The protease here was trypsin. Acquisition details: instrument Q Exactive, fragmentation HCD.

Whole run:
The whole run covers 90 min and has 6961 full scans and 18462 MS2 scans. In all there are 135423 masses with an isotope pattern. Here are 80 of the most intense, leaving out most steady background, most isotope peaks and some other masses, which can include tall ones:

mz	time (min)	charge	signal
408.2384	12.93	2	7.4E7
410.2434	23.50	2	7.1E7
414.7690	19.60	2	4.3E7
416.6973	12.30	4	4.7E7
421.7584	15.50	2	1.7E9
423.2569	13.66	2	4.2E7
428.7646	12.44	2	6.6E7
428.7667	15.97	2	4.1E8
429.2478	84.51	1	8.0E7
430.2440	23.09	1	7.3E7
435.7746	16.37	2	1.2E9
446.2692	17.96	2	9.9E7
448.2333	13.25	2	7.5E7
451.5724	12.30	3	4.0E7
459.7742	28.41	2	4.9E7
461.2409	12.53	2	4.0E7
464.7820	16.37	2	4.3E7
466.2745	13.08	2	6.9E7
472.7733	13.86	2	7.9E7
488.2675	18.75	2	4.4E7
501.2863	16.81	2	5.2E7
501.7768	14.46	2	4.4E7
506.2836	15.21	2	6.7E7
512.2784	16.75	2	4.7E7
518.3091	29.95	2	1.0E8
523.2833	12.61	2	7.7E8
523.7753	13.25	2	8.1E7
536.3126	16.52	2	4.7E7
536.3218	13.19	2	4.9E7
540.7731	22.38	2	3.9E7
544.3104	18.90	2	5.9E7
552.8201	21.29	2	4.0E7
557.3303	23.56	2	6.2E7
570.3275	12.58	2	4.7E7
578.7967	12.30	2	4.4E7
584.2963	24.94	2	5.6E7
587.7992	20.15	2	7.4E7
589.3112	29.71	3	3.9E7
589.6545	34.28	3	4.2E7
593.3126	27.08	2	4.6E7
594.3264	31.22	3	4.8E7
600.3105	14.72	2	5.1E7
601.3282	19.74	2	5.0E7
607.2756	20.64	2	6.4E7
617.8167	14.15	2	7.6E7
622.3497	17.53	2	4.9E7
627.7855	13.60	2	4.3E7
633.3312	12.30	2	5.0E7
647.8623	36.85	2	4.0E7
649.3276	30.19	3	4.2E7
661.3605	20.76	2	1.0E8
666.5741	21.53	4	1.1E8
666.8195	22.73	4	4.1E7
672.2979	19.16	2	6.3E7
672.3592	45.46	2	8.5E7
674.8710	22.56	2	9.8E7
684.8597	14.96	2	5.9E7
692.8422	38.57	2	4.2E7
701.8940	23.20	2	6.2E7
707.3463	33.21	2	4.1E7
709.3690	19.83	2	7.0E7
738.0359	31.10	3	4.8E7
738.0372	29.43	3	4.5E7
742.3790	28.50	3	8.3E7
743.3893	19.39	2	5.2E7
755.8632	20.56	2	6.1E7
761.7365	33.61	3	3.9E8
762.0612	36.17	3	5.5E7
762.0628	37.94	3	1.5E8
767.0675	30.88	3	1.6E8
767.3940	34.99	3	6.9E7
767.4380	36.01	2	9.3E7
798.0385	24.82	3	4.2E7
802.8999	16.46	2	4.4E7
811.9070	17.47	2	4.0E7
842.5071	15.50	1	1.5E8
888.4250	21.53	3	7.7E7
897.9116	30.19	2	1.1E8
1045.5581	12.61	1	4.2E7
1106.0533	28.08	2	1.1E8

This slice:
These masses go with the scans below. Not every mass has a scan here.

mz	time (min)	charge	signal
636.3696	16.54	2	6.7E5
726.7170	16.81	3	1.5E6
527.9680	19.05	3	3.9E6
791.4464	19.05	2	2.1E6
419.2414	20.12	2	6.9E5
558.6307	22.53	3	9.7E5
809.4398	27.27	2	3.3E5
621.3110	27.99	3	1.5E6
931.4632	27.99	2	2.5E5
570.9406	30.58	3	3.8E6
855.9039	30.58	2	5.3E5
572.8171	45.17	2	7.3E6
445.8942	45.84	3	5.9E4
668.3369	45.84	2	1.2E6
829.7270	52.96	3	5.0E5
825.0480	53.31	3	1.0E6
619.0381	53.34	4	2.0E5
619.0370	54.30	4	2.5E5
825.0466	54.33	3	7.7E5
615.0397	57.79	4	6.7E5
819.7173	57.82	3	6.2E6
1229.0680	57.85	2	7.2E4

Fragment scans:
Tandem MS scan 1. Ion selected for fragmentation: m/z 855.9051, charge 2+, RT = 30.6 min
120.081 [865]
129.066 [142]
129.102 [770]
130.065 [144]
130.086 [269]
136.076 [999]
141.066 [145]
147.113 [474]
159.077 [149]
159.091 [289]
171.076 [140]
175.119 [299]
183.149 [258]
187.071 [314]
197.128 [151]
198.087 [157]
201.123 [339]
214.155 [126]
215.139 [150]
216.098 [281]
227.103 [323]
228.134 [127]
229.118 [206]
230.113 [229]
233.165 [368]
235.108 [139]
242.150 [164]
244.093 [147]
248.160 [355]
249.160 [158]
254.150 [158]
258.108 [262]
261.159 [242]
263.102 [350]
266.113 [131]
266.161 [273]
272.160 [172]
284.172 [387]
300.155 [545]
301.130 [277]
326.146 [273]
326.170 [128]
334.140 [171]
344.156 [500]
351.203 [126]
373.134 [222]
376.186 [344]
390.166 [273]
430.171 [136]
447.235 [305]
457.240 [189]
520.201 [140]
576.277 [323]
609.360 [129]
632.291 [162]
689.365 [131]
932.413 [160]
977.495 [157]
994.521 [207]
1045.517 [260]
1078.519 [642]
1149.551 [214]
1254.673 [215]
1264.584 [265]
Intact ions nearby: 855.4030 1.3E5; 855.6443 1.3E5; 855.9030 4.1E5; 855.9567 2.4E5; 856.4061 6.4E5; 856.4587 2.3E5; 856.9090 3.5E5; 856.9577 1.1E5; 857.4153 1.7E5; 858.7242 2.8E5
Assignments:
imm(F)	120.081
y1-H2O	129.102
y1-NH3	130.086
imm(Y)	136.076
y1	147.113
a2	159.077
b2	187.071
y2-H2O	266.161
a3	272.160
y2	284.172
b3	300.155
FDA internal	334.140
DIF internal	376.186
PEY internal	390.166
EYH internal	430.171
y3	447.235
y4	576.277
PEYIE internal	632.291
y5	689.365
y8	1078.519
y9	1149.551
b11	1264.584
Possible sequences:
  ADIFDAPEYIEYHK | 99%

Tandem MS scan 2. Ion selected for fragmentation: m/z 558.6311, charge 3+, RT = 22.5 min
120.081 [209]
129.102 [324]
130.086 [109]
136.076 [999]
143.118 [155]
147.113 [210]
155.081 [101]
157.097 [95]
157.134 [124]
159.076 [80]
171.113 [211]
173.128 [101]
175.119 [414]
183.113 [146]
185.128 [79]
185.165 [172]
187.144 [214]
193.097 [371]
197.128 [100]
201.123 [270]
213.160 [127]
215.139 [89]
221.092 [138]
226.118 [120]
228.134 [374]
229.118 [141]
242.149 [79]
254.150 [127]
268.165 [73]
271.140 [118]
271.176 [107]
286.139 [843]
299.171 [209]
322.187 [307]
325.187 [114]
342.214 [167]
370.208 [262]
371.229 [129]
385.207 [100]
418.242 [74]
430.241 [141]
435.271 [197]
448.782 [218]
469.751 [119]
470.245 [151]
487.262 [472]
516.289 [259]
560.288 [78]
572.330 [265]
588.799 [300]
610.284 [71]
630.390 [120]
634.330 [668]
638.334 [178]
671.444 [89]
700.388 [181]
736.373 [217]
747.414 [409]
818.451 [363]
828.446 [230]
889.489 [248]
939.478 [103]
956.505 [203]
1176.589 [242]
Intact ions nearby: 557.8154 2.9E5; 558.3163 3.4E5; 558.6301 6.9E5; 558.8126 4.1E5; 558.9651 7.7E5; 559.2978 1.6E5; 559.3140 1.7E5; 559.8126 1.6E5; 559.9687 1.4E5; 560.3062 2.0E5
Assignments:
imm(F)	120.081
imm(Y)	136.076
a2	143.118
b2	171.113
y1	175.119
b3	286.139
y2	322.187
GDLV internal	385.207
y3-NH3	418.242
y3	435.271
y7-NH3^2	470.245
y8^2	560.288
y4	572.330
y9^2	588.799
y10^2	638.334
y5	700.388
y6	828.446
y7-NH3	939.478
y7	956.505
y9	1176.589
Possible sequences:
  LGDLVGYQQQHIFR | 99%

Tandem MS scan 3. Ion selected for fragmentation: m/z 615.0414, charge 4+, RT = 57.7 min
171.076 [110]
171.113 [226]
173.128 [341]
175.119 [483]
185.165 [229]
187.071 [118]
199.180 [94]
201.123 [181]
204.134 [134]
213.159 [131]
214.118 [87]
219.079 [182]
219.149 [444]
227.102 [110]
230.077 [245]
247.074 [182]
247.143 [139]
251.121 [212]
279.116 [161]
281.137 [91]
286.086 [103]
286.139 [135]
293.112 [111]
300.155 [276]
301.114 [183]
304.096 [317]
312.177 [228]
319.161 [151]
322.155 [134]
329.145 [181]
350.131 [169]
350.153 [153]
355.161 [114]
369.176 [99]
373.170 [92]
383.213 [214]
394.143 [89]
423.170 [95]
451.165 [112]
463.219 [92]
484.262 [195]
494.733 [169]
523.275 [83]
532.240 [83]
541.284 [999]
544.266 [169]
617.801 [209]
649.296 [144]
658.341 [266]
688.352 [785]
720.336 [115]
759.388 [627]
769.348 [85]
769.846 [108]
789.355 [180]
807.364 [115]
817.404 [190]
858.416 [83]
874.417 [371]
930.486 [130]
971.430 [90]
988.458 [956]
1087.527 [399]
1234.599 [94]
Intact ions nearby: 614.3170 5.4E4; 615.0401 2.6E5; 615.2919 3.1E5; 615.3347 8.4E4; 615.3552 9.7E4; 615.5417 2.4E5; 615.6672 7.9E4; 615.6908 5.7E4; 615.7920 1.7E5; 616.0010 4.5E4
Assignments:
b2	171.113
SL-CO internal	173.128
y1	175.119
GE internal	187.071
SL internal	201.123
VN internal	214.118
DM-CO internal	219.079
FV-CO internal	219.149
ND internal	230.077
DM internal	247.074
FV internal	247.143
MF-CO internal	251.121
MF internal	279.116
LGD internal	286.139
EY internal	293.112
b3	300.155
NDA internal	301.114
GDM internal	304.096
y2	312.177
VND internal	329.145
GEY internal	350.131
SLGD internal	373.170
y3	383.213
DMF internal	394.143
GDMF internal	451.165
b4	463.219
y4	484.262
y9^2	494.733
y5-H2O	523.275
y5	541.284
y10^2	544.266
y11^2	617.801
b5	649.296
y6	688.352
b6	720.336
y7	759.388
y14^2	769.348
y14^2 iso1	769.846
b7-H2O	789.355
b7	807.364
y8	874.417
y9-NH3	971.430
y9	988.458
y10	1087.527
y11	1234.599
Possible sequences:
  LGEYWASLGDMFVNDAFGTAHR | 99%

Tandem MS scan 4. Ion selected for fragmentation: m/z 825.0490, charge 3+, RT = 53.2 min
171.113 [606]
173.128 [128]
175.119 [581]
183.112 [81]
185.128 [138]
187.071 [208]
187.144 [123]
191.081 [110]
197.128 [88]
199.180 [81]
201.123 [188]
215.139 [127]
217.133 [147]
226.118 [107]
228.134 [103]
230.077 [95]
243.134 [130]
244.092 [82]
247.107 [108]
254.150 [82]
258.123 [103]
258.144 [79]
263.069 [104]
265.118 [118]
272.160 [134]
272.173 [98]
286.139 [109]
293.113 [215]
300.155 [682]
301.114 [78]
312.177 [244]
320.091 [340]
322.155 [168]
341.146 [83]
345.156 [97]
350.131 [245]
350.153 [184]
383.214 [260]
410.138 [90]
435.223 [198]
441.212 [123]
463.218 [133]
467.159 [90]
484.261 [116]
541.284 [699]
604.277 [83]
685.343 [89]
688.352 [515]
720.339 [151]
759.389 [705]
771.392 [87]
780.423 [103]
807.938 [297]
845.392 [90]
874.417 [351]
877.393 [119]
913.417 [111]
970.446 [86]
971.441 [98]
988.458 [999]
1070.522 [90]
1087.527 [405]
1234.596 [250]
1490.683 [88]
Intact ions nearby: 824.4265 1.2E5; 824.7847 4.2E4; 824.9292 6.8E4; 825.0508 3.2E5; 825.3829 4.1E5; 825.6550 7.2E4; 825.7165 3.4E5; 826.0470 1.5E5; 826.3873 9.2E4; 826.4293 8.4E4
Relative to scan 3, the neutral mass is about 15.99 Da heavier. Shared peaks include scan 3's y4, y5, y6, y7, y8, y9, y10 and y11.
Assignments:
b2	171.113
SL-CO internal	173.128
y1	175.119
SL-H2O internal	183.112
GE internal	187.071
SL internal	201.123
ND internal	230.077
WA internal	258.123
SLG internal	258.144
DM[+15.9949] internal	263.069
EY-CO internal	265.118
a3	272.160
LGD internal	286.139
EY internal	293.113
b3	300.155
NDA internal	301.114
y2	312.177
GDM[+15.9949] internal	320.091
WAS internal	345.156
GEY internal	350.131
y3	383.214
DM[+15.9949]F internal	410.138
a4	435.223
b4	463.218
GDM[+15.9949]F internal	467.159
y4	484.261
y5	541.284
y6	688.352
b6	720.339
y7	759.389
y8	874.417
y16^2	877.393
y9-H2O	970.446
y9-NH3	971.441
y9	988.458
y10	1087.527
y11	1234.596
Possible sequences:
  LGEYWASLGDM[+15.9949]FVNDAFGTAHR | 99%

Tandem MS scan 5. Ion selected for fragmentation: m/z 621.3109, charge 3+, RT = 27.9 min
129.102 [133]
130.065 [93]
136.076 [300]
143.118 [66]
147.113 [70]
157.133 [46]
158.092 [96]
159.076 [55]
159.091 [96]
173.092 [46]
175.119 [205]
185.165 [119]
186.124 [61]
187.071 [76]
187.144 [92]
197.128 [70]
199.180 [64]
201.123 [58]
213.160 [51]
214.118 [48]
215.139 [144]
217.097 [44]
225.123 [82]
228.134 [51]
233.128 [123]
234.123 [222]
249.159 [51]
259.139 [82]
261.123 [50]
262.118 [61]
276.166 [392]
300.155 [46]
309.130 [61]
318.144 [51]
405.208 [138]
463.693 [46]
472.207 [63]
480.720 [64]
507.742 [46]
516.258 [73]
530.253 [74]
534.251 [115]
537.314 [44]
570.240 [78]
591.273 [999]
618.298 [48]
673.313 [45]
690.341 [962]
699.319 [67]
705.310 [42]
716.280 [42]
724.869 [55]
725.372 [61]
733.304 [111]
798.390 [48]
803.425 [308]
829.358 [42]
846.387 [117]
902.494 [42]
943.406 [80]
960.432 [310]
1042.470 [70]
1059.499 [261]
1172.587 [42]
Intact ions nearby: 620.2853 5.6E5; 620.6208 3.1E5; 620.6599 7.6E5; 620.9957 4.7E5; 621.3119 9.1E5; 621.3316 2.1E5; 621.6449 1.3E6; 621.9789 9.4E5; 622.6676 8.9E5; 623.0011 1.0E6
Assignments:
imm(Y)	136.076
y1-NH3	158.092
GE-CO internal	159.076
y1	175.119
VL-CO internal	185.165
NV-CO internal	186.124
GE internal	187.071
VL internal	213.160
NV internal	214.118
LN internal	228.134
a2	234.123
y2-NH3	259.139
b2	262.118
y2	276.166
GNH internal	309.130
y3	405.208
b8-NH3^2	472.207
b8^2	480.720
b9^2	530.253
y4	534.251
b5	570.240
y5	591.273
y6-NH3	673.313
y6	690.341
a6	705.310
b6-NH3	716.280
b6	733.304
y7	803.425
b7-NH3	829.358
b7	846.387
y8	902.494
b8-NH3	943.406
b8	960.432
b9-NH3	1042.470
b9	1059.499
b10	1172.587
Possible sequences:
  NFGNHYLNVLVGEETR | 99%

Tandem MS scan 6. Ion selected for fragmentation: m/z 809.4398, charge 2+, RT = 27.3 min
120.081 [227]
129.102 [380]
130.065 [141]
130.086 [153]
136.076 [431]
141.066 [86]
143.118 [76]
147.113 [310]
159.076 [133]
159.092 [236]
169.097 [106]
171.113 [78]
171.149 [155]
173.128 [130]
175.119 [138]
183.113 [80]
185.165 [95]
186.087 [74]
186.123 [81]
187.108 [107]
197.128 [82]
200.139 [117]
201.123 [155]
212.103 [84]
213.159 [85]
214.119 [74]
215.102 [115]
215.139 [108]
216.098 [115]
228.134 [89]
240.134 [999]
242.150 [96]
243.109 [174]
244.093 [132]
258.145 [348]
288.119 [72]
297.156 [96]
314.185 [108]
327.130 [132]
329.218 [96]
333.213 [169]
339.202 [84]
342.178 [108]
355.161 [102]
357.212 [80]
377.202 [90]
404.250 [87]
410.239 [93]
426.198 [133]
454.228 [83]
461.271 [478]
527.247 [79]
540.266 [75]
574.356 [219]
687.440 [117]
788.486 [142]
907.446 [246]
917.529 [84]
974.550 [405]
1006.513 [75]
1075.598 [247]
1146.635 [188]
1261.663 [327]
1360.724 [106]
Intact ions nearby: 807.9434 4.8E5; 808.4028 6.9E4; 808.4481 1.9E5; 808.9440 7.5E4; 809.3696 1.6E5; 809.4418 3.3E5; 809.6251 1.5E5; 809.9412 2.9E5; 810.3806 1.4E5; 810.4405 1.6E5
Assignments:
y1-H2O	129.102
y1-NH3	130.086
b2-H2O	141.066
IG-CO internal	143.118
y1	147.113
b2	159.076
SV-H2O internal	169.097
IG internal	171.113
TV-CO internal	173.128
TV-H2O internal	183.113
SV internal	187.108
TL-H2O internal	197.128
TV internal	201.123
VD internal	215.102
TL internal	215.139
GAS internal	216.098
b3-H2O	240.134
IGA internal	242.150
b3	258.145
DAT internal	288.119
a4	329.218
y3	333.213
b4-H2O	339.202
b4	357.212
y4	404.250
b5-H2O	454.228
y5	461.271
y6	574.356
y7	687.440
y8	788.486
y9	917.529
y10	974.550
y11	1075.598
y12	1146.635
y13	1261.663
y14	1360.724
Possible sequences:
  GTVVDATGETLIGASVK | 99%

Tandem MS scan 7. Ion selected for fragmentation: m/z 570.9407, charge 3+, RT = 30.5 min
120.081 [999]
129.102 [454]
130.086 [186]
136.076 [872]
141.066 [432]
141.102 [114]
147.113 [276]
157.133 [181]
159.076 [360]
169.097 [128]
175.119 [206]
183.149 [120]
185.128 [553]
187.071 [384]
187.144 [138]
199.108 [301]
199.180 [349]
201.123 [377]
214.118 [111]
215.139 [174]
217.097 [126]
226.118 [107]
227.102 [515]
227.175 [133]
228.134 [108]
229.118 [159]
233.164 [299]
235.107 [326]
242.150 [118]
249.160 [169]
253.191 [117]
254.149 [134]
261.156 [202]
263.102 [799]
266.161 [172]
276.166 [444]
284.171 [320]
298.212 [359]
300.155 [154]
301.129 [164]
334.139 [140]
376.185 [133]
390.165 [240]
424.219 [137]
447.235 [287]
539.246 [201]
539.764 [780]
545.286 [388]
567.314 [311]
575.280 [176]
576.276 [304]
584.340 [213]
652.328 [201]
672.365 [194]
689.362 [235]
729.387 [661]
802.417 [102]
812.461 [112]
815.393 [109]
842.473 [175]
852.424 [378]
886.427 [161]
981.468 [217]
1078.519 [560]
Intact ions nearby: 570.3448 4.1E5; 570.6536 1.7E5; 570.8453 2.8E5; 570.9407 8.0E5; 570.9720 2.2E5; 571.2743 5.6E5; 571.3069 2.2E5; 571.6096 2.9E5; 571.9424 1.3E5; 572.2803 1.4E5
The same neutral mass as scan 1, at another charge and at about the same time. Recurring here: scan 1's b2, b3, y1, y2, y3, y4, y5 and y8.
Assignments:
imm(F)	120.081
y1-H2O	129.102
y1-NH3	130.086
imm(Y)	136.076
y1	147.113
a2	159.076
b2	187.071
y2-H2O	266.161
y2	284.171
b3	300.155
FDA internal	334.139
DIF internal	376.185
PEY internal	390.165
y3	447.235
y8^2	539.764
y9^2	575.280
y4	576.276
y5	689.362
y6	852.424
y7	981.468
y8	1078.519
Possible sequences:
  ADIFDAPEYIEYHK | 99%

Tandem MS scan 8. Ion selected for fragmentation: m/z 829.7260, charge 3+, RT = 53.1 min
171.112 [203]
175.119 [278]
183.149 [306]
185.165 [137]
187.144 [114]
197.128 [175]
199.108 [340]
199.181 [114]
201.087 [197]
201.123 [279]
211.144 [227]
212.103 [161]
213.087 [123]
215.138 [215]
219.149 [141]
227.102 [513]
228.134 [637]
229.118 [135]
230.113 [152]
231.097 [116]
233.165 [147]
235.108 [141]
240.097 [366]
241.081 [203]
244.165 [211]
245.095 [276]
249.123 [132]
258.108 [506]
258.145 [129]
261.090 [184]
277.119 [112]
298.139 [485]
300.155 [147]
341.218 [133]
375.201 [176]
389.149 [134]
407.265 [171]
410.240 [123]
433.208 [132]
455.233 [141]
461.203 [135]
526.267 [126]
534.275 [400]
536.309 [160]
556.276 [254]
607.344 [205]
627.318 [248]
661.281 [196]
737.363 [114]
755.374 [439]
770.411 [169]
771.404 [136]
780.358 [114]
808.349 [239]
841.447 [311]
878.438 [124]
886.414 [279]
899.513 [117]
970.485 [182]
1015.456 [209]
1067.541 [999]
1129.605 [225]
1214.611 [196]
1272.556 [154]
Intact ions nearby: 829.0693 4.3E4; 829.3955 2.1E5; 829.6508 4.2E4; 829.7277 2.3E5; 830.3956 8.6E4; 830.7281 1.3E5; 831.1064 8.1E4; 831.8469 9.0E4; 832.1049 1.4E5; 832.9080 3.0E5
Assignments: none made
Possible sequences: unknown
Some peaks fit a peptide that may have been co-isolated: TPM[+15.9949]PIAQMEQEFPEAYAEFLK, 3+, precursor 829.39. Ions: b2 199.108, y3 407.265, y4 536.309, b5 556.276, y5 607.344, b6 627.318, b7 755.374, y6 770.411, y7 841.447, b8 886.414, y8 970.485, b9 1015.456, y9 1067.541, y10 1214.611, b11 1272.556

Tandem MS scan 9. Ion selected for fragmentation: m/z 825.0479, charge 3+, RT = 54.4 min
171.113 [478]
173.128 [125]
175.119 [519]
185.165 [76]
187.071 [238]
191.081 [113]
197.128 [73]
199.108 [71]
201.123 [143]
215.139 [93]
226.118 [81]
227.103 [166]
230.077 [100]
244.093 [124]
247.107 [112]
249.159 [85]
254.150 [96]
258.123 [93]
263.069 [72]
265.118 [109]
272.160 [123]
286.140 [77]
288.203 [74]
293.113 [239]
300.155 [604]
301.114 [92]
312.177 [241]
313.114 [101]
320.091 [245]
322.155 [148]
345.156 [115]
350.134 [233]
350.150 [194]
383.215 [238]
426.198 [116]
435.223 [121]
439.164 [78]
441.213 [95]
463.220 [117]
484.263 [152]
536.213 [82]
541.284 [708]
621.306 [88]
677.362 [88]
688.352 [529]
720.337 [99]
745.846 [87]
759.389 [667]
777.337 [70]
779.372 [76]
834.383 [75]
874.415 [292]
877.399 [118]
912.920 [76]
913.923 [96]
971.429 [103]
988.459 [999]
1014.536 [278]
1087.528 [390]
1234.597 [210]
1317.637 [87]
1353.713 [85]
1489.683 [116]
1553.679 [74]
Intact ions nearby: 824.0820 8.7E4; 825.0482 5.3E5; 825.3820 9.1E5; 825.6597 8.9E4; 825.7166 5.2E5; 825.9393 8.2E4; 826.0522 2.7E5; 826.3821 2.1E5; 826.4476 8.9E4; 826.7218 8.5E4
Same precursor as scan 4. Shared peaks include that scan's y5, y6, y7, y8, y9, y10, y11 and y16^2.
Assignments:
b2	171.113
SL-CO internal	173.128
y1	175.119
GE internal	187.071
SL internal	201.123
ND internal	230.077
WA internal	258.123
DM[+15.9949] internal	263.069
EY-CO internal	265.118
a3	272.160
LGD internal	286.140
EY internal	293.113
b3	300.155
NDA internal	301.114
y2	312.177
GDM[+15.9949] internal	320.091
YW-CO internal	322.155
WAS internal	345.156
GEY internal	350.134
YW internal	350.150
y3	383.215
a4	435.223
b4	463.220
y4	484.263
GEYW internal	536.213
y5	541.284
y6	688.352
b6	720.337
y7	759.389
y14^2	777.337
y8	874.415
y16^2	877.399
y17^2	912.920
y9-NH3	971.429
y9	988.459
y10	1087.528
y11	1234.597
y12-CH4SO	1317.637
y14-CH4SO	1489.683
y14	1553.679
Possible sequences:
  LGEYWASLGDM[+15.9949]FVNDAFGTAHR | 99%

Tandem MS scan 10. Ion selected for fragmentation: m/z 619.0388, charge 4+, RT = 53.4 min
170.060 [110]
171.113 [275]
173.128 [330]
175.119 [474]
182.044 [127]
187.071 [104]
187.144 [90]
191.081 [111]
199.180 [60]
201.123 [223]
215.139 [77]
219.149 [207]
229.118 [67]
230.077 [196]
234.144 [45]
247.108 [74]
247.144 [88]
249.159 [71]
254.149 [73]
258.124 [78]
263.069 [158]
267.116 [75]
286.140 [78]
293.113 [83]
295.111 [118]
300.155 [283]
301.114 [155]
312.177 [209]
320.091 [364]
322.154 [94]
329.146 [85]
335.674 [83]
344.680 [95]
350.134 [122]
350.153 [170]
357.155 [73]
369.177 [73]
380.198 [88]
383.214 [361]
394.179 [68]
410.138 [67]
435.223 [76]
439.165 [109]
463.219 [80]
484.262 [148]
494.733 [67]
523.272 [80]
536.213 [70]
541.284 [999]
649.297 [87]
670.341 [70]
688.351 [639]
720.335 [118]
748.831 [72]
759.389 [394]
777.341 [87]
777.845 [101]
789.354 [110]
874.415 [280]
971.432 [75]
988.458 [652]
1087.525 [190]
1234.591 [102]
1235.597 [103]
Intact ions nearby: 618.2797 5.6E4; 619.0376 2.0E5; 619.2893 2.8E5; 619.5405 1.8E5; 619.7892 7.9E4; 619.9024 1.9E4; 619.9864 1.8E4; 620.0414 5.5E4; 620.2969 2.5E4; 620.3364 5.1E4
Same neutral mass as scan 4, in a different charge state and at about the same time. Shared peaks include scan 4's y4, y5, y6, y7, y8, y9, y10 and y11.
Assignments:
b2	171.113
SL-CO internal	173.128
y1	175.119
GE internal	187.071
SL internal	201.123
FV-CO internal	219.149
ND internal	230.077
FV internal	247.144
WA internal	258.124
DM[+15.9949] internal	263.069
M[+15.9949]F-CO internal	267.116
LGD internal	286.140
EY internal	293.113
M[+15.9949]F internal	295.111
b3	300.155
NDA internal	301.114
y2	312.177
GDM[+15.9949] internal	320.091
VND internal	329.146
y6-H2O^2	335.674
y6^2	344.680
GEY internal	350.134
y7^2	380.198
y3	383.214
M[+15.9949]FV internal	394.179
DM[+15.9949]F internal	410.138
a4	435.223
b4	463.219
y4	484.262
y9^2	494.733
y5-H2O	523.272
GEYW internal	536.213
y5	541.284
b5	649.297
y6-H2O	670.341
y6	688.351
b6	720.335
y13^2	748.831
y7	759.389
y14^2	777.341
y14^2 iso1	777.845
b7-H2O	789.354
y8	874.415
y9-NH3	971.432
y9	988.458
y10	1087.525
y11	1234.591
y11 iso1	1235.597
Possible sequences:
  LGEYWASLGDM[+15.9949]FVNDAFGTAHR | 99%

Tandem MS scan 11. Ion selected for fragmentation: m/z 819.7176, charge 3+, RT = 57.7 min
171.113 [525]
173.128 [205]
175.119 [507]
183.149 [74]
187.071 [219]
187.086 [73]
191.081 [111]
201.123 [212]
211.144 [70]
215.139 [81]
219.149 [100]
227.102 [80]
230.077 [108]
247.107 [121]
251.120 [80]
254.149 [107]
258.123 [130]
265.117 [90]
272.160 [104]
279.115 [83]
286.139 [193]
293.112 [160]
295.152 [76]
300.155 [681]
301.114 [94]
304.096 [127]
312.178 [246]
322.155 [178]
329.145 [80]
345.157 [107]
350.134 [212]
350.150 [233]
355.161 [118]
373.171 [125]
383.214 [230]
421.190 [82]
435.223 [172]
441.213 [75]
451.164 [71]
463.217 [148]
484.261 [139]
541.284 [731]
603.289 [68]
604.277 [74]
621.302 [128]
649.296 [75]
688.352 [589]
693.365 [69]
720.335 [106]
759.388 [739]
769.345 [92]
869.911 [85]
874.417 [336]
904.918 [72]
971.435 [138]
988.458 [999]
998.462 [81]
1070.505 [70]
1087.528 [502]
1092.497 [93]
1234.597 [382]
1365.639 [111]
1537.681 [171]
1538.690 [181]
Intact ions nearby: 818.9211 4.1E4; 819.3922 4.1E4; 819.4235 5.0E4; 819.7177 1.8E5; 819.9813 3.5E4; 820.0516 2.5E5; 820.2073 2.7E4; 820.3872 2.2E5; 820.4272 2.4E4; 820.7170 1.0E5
The same neutral mass as scan 3, at another charge and at about the same time. Shared peaks include that scan's y5, y6, y7, y8, y9, y10, y11 and y14^2.
Assignments:
b2	171.113
SL-CO internal	173.128
y1	175.119
GE internal	187.071
SL internal	201.123
ND internal	230.077
MF-CO internal	251.120
WA internal	258.123
EY-CO internal	265.117
a3	272.160
MF internal	279.115
LGD internal	286.139
EY internal	293.112
y2-NH3	295.152
b3	300.155
NDA internal	301.114
GDM internal	304.096
y2	312.178
YW-CO internal	322.155
VND internal	329.145
WAS internal	345.157
GEY internal	350.134
YW internal	350.150
SLGD internal	373.171
y3	383.214
YWA internal	421.190
a4	435.223
GDMF internal	451.164
b4	463.217
y4	484.261
y5	541.284
a5	621.302
b5	649.296
y6	688.352
b6	720.335
y7	759.388
y14^2	769.345
y8	874.417
y17^2	904.918
y9-NH3	971.435
y9	988.458
y10-NH3	1070.505
y10	1087.528
b10	1092.497
y11	1234.597
y12	1365.639
y14	1537.681
y14 iso1	1538.690
Possible sequences:
  LGEYWASLGDMFVNDAFGTAHR | 99%

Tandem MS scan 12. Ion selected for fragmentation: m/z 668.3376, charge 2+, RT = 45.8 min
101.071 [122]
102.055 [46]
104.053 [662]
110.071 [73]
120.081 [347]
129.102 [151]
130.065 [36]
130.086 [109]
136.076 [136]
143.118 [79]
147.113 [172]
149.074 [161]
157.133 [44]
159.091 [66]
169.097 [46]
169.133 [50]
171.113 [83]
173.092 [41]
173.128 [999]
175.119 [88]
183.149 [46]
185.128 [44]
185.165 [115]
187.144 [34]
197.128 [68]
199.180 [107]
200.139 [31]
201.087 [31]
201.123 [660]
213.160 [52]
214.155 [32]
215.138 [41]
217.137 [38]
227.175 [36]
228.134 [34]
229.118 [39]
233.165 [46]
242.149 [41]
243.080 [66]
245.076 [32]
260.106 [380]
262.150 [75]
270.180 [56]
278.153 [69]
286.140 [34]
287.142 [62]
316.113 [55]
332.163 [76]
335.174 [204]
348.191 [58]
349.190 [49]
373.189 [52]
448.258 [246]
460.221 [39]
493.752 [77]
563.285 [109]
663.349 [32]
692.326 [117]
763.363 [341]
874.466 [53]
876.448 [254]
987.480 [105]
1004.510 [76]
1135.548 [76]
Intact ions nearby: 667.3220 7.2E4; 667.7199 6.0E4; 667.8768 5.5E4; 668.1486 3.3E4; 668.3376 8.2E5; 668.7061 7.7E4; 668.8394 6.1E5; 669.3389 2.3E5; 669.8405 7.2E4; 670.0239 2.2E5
Assignments:
imm(Q)	101.071
imm(E)	102.055
imm(M)	104.053
y1-H2O	129.102
y1-NH3	130.086
LG-CO internal	143.118
y1	147.113
LA-CO internal	157.133
LG internal	171.113
AE-CO internal	173.092
a2	173.128
LA internal	185.128
AE internal	201.087
b2	201.123
QL-CO internal	214.155
DL internal	229.118
QL internal	242.149
ED internal	245.076
MQ internal	260.106
y2	278.153
DLG internal	286.140
AED internal	316.113
b3	332.163
y3	335.174
LMQ internal	373.189
y4	448.258
b4	460.221
y9-H2O^2	493.752
y5	563.285
y6	692.326
y7	763.363
y8	876.448
y9-NH3	987.480
y9	1004.510
y10	1135.548
Possible sequences:
  SLMQLAEDLGMK | 99%

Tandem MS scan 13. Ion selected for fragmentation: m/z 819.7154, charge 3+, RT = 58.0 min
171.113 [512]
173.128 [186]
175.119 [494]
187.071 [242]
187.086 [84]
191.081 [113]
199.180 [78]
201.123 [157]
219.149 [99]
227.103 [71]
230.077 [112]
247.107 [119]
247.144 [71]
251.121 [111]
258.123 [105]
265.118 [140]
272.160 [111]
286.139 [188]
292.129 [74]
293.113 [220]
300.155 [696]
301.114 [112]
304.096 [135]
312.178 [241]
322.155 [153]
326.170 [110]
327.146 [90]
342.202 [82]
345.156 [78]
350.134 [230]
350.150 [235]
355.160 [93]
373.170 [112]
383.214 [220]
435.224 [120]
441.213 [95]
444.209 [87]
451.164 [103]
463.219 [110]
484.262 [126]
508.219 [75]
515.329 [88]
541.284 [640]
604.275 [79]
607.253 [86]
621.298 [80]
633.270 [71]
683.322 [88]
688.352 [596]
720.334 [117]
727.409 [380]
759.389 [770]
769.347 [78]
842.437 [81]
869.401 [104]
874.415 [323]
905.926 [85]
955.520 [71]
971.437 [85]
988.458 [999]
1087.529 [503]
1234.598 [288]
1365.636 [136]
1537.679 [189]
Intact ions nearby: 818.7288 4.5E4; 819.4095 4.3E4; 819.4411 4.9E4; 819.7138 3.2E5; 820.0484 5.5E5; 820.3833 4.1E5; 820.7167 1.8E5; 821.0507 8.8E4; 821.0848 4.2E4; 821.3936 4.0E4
Same precursor as scan 11 and at about the same time. Shared peaks include that scan's y7, y8, y9, y10, y11, y12, y14 and y14^2.
Assignments:
b2	171.113
SL-CO internal	173.128
y1	175.119
GE internal	187.071
SL internal	201.123
FV-CO internal	219.149
ND internal	230.077
FV internal	247.144
WA internal	258.123
EY-CO internal	265.118
a3	272.160
LGD internal	286.139
EY internal	293.113
b3	300.155
NDA internal	301.114
GDM internal	304.096
y2	312.178
YW-CO internal	322.155
WAS-H2O internal	327.146
WAS internal	345.156
GEY internal	350.134
YW internal	350.150
SLGD internal	373.170
y3	383.214
a4	435.224
GDMF internal	451.164
b4	463.219
y4	484.262
YWAS internal	508.219
y5	541.284
y12^2	683.322
y6	688.352
b6	720.334
y7	759.389
y14^2	769.347
y16^2	869.401
y8	874.415
y9-NH3	971.437
y9	988.458
y10	1087.529
y11	1234.598
y12	1365.636
y14	1537.679
Possible sequences:
  LGEYWASLGDMFVNDAFGTAHR | 99%

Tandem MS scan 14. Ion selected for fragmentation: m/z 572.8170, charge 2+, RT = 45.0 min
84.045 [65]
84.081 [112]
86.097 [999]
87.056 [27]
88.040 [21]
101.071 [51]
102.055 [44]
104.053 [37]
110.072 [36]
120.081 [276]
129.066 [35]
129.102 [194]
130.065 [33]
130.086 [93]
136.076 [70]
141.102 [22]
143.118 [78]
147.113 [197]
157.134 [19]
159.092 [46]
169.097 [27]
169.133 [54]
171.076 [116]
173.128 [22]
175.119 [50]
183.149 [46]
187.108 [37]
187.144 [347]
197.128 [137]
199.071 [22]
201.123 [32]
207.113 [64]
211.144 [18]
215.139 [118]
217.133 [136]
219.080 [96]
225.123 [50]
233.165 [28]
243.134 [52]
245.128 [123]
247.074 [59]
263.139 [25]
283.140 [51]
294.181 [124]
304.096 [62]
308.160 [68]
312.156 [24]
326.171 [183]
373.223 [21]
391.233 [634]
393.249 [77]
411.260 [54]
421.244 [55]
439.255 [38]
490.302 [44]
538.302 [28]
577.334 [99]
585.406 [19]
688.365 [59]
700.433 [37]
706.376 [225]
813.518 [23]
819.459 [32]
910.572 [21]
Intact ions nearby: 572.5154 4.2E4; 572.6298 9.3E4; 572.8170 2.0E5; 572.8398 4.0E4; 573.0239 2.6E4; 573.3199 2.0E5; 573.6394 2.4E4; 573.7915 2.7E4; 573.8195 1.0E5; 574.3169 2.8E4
Assignments: none made
Possible sequences: no peptide assigned

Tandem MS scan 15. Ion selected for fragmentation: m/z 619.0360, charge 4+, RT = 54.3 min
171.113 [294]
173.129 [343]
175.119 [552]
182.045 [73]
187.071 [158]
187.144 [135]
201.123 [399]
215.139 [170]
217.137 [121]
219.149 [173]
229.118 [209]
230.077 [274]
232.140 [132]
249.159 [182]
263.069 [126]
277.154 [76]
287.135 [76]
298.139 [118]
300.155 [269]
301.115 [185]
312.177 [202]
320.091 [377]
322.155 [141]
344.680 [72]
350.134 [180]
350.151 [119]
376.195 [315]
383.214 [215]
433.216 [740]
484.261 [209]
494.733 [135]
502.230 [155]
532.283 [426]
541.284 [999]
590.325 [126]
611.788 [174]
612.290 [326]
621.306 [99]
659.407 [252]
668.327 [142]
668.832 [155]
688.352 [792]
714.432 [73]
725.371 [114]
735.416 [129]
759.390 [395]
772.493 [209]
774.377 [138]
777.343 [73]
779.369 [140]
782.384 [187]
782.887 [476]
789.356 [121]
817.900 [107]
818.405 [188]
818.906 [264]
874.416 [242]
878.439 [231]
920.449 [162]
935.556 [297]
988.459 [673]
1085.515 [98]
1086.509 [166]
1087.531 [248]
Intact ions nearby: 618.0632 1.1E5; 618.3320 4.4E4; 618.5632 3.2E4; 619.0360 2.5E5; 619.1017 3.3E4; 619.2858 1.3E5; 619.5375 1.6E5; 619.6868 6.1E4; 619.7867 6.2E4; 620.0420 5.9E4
The same neutral mass as scan 9, at another charge and at about the same time. The peaks in common include that scan's y4, y5, y6, y7, y8, y9, y10 and y14^2.
Assignments:
b2	171.113
y1	175.119
b3	300.155
NDA internal	301.115
y2	312.177
GDM[+15.9949] internal	320.091
y6^2	344.680
GEY internal	350.134
y3	383.214
y4	484.261
y9^2	494.733
y5	541.284
y6	688.352
y7	759.390
y14^2	777.343
b7-H2O	789.356
y8	874.416
b8	920.449
y9	988.459
y10	1087.531
Possible sequences:
  LGEYWASLGDM[+15.9949]FVNDAFGTAHR | 99%

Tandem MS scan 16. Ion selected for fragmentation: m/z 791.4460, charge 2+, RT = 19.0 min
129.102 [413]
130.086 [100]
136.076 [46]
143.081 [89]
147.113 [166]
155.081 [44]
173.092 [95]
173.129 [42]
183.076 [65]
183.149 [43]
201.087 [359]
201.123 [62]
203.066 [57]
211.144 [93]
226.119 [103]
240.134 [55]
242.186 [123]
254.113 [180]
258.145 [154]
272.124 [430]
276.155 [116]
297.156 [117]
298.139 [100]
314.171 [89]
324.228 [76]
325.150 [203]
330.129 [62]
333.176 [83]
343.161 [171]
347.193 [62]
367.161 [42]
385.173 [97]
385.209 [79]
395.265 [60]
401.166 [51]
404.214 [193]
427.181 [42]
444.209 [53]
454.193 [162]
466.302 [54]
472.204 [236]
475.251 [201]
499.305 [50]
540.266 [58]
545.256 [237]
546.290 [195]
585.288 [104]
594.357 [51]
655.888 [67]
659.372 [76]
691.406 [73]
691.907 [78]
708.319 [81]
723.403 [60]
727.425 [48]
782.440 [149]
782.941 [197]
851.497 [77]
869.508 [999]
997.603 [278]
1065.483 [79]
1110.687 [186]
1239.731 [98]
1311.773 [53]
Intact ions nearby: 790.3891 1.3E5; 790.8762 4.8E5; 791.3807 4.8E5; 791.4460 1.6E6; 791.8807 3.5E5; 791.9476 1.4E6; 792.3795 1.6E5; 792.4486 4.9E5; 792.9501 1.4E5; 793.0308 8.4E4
Assignments:
y1-H2O	129.102
y1-NH3	130.086
AA internal	143.081
y1	147.113
a2	173.092
b2-H2O	183.076
PL-CO internal	183.149
b2	201.087
PL internal	211.144
LK internal	242.186
b3-H2O	254.113
y2-H2O	258.145
b3	272.124
y2	276.155
AEL internal	314.171
PLI internal	324.228
b4-H2O	325.150
b4	343.161
y3	347.193
AAEL internal	385.209
PLIA internal	395.265
y4	404.214
a5	444.209
b5-H2O	454.193
PLIAA internal	466.302
b5	472.204
y5	475.251
y10^2	499.305
y6	546.290
b6	585.288
y13^2	655.888
y7	659.372
y14^2	691.406
y14^2 iso1	691.907
precursor-H2O^2	782.440
precursor-H2O^2 iso1	782.941
y9-H2O	851.497
y9	869.508
y10	997.603
y11	1110.687
y12	1239.731
Possible sequences:
  EAAAELKPLIAAGAEK | 99%

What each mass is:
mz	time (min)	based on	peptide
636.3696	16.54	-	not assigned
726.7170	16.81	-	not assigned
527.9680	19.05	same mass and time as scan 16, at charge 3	EAAAELKPLIAAGAEK
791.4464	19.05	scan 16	EAAAELKPLIAAGAEK
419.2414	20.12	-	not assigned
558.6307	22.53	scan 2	LGDLVGYQQQHIFR
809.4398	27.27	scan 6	GTVVDATGETLIGASVK
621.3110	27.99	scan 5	NFGNHYLNVLVGEETR
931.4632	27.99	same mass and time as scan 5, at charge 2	NFGNHYLNVLVGEETR
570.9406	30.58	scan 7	ADIFDAPEYIEYHK
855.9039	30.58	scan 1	ADIFDAPEYIEYHK
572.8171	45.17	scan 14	not assigned
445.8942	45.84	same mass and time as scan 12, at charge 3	SLMQLAEDLGMK
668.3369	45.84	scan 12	SLMQLAEDLGMK
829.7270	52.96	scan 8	not assigned
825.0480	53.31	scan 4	LGEYWASLGDM[+15.9949]FVNDAFGTAHR
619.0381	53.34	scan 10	LGEYWASLGDM[+15.9949]FVNDAFGTAHR
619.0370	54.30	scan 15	LGEYWASLGDM[+15.9949]FVNDAFGTAHR
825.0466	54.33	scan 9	LGEYWASLGDM[+15.9949]FVNDAFGTAHR
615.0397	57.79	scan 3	LGEYWASLGDMFVNDAFGTAHR
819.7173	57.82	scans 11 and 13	LGEYWASLGDMFVNDAFGTAHR
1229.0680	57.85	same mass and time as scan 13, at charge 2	LGEYWASLGDMFVNDAFGTAHR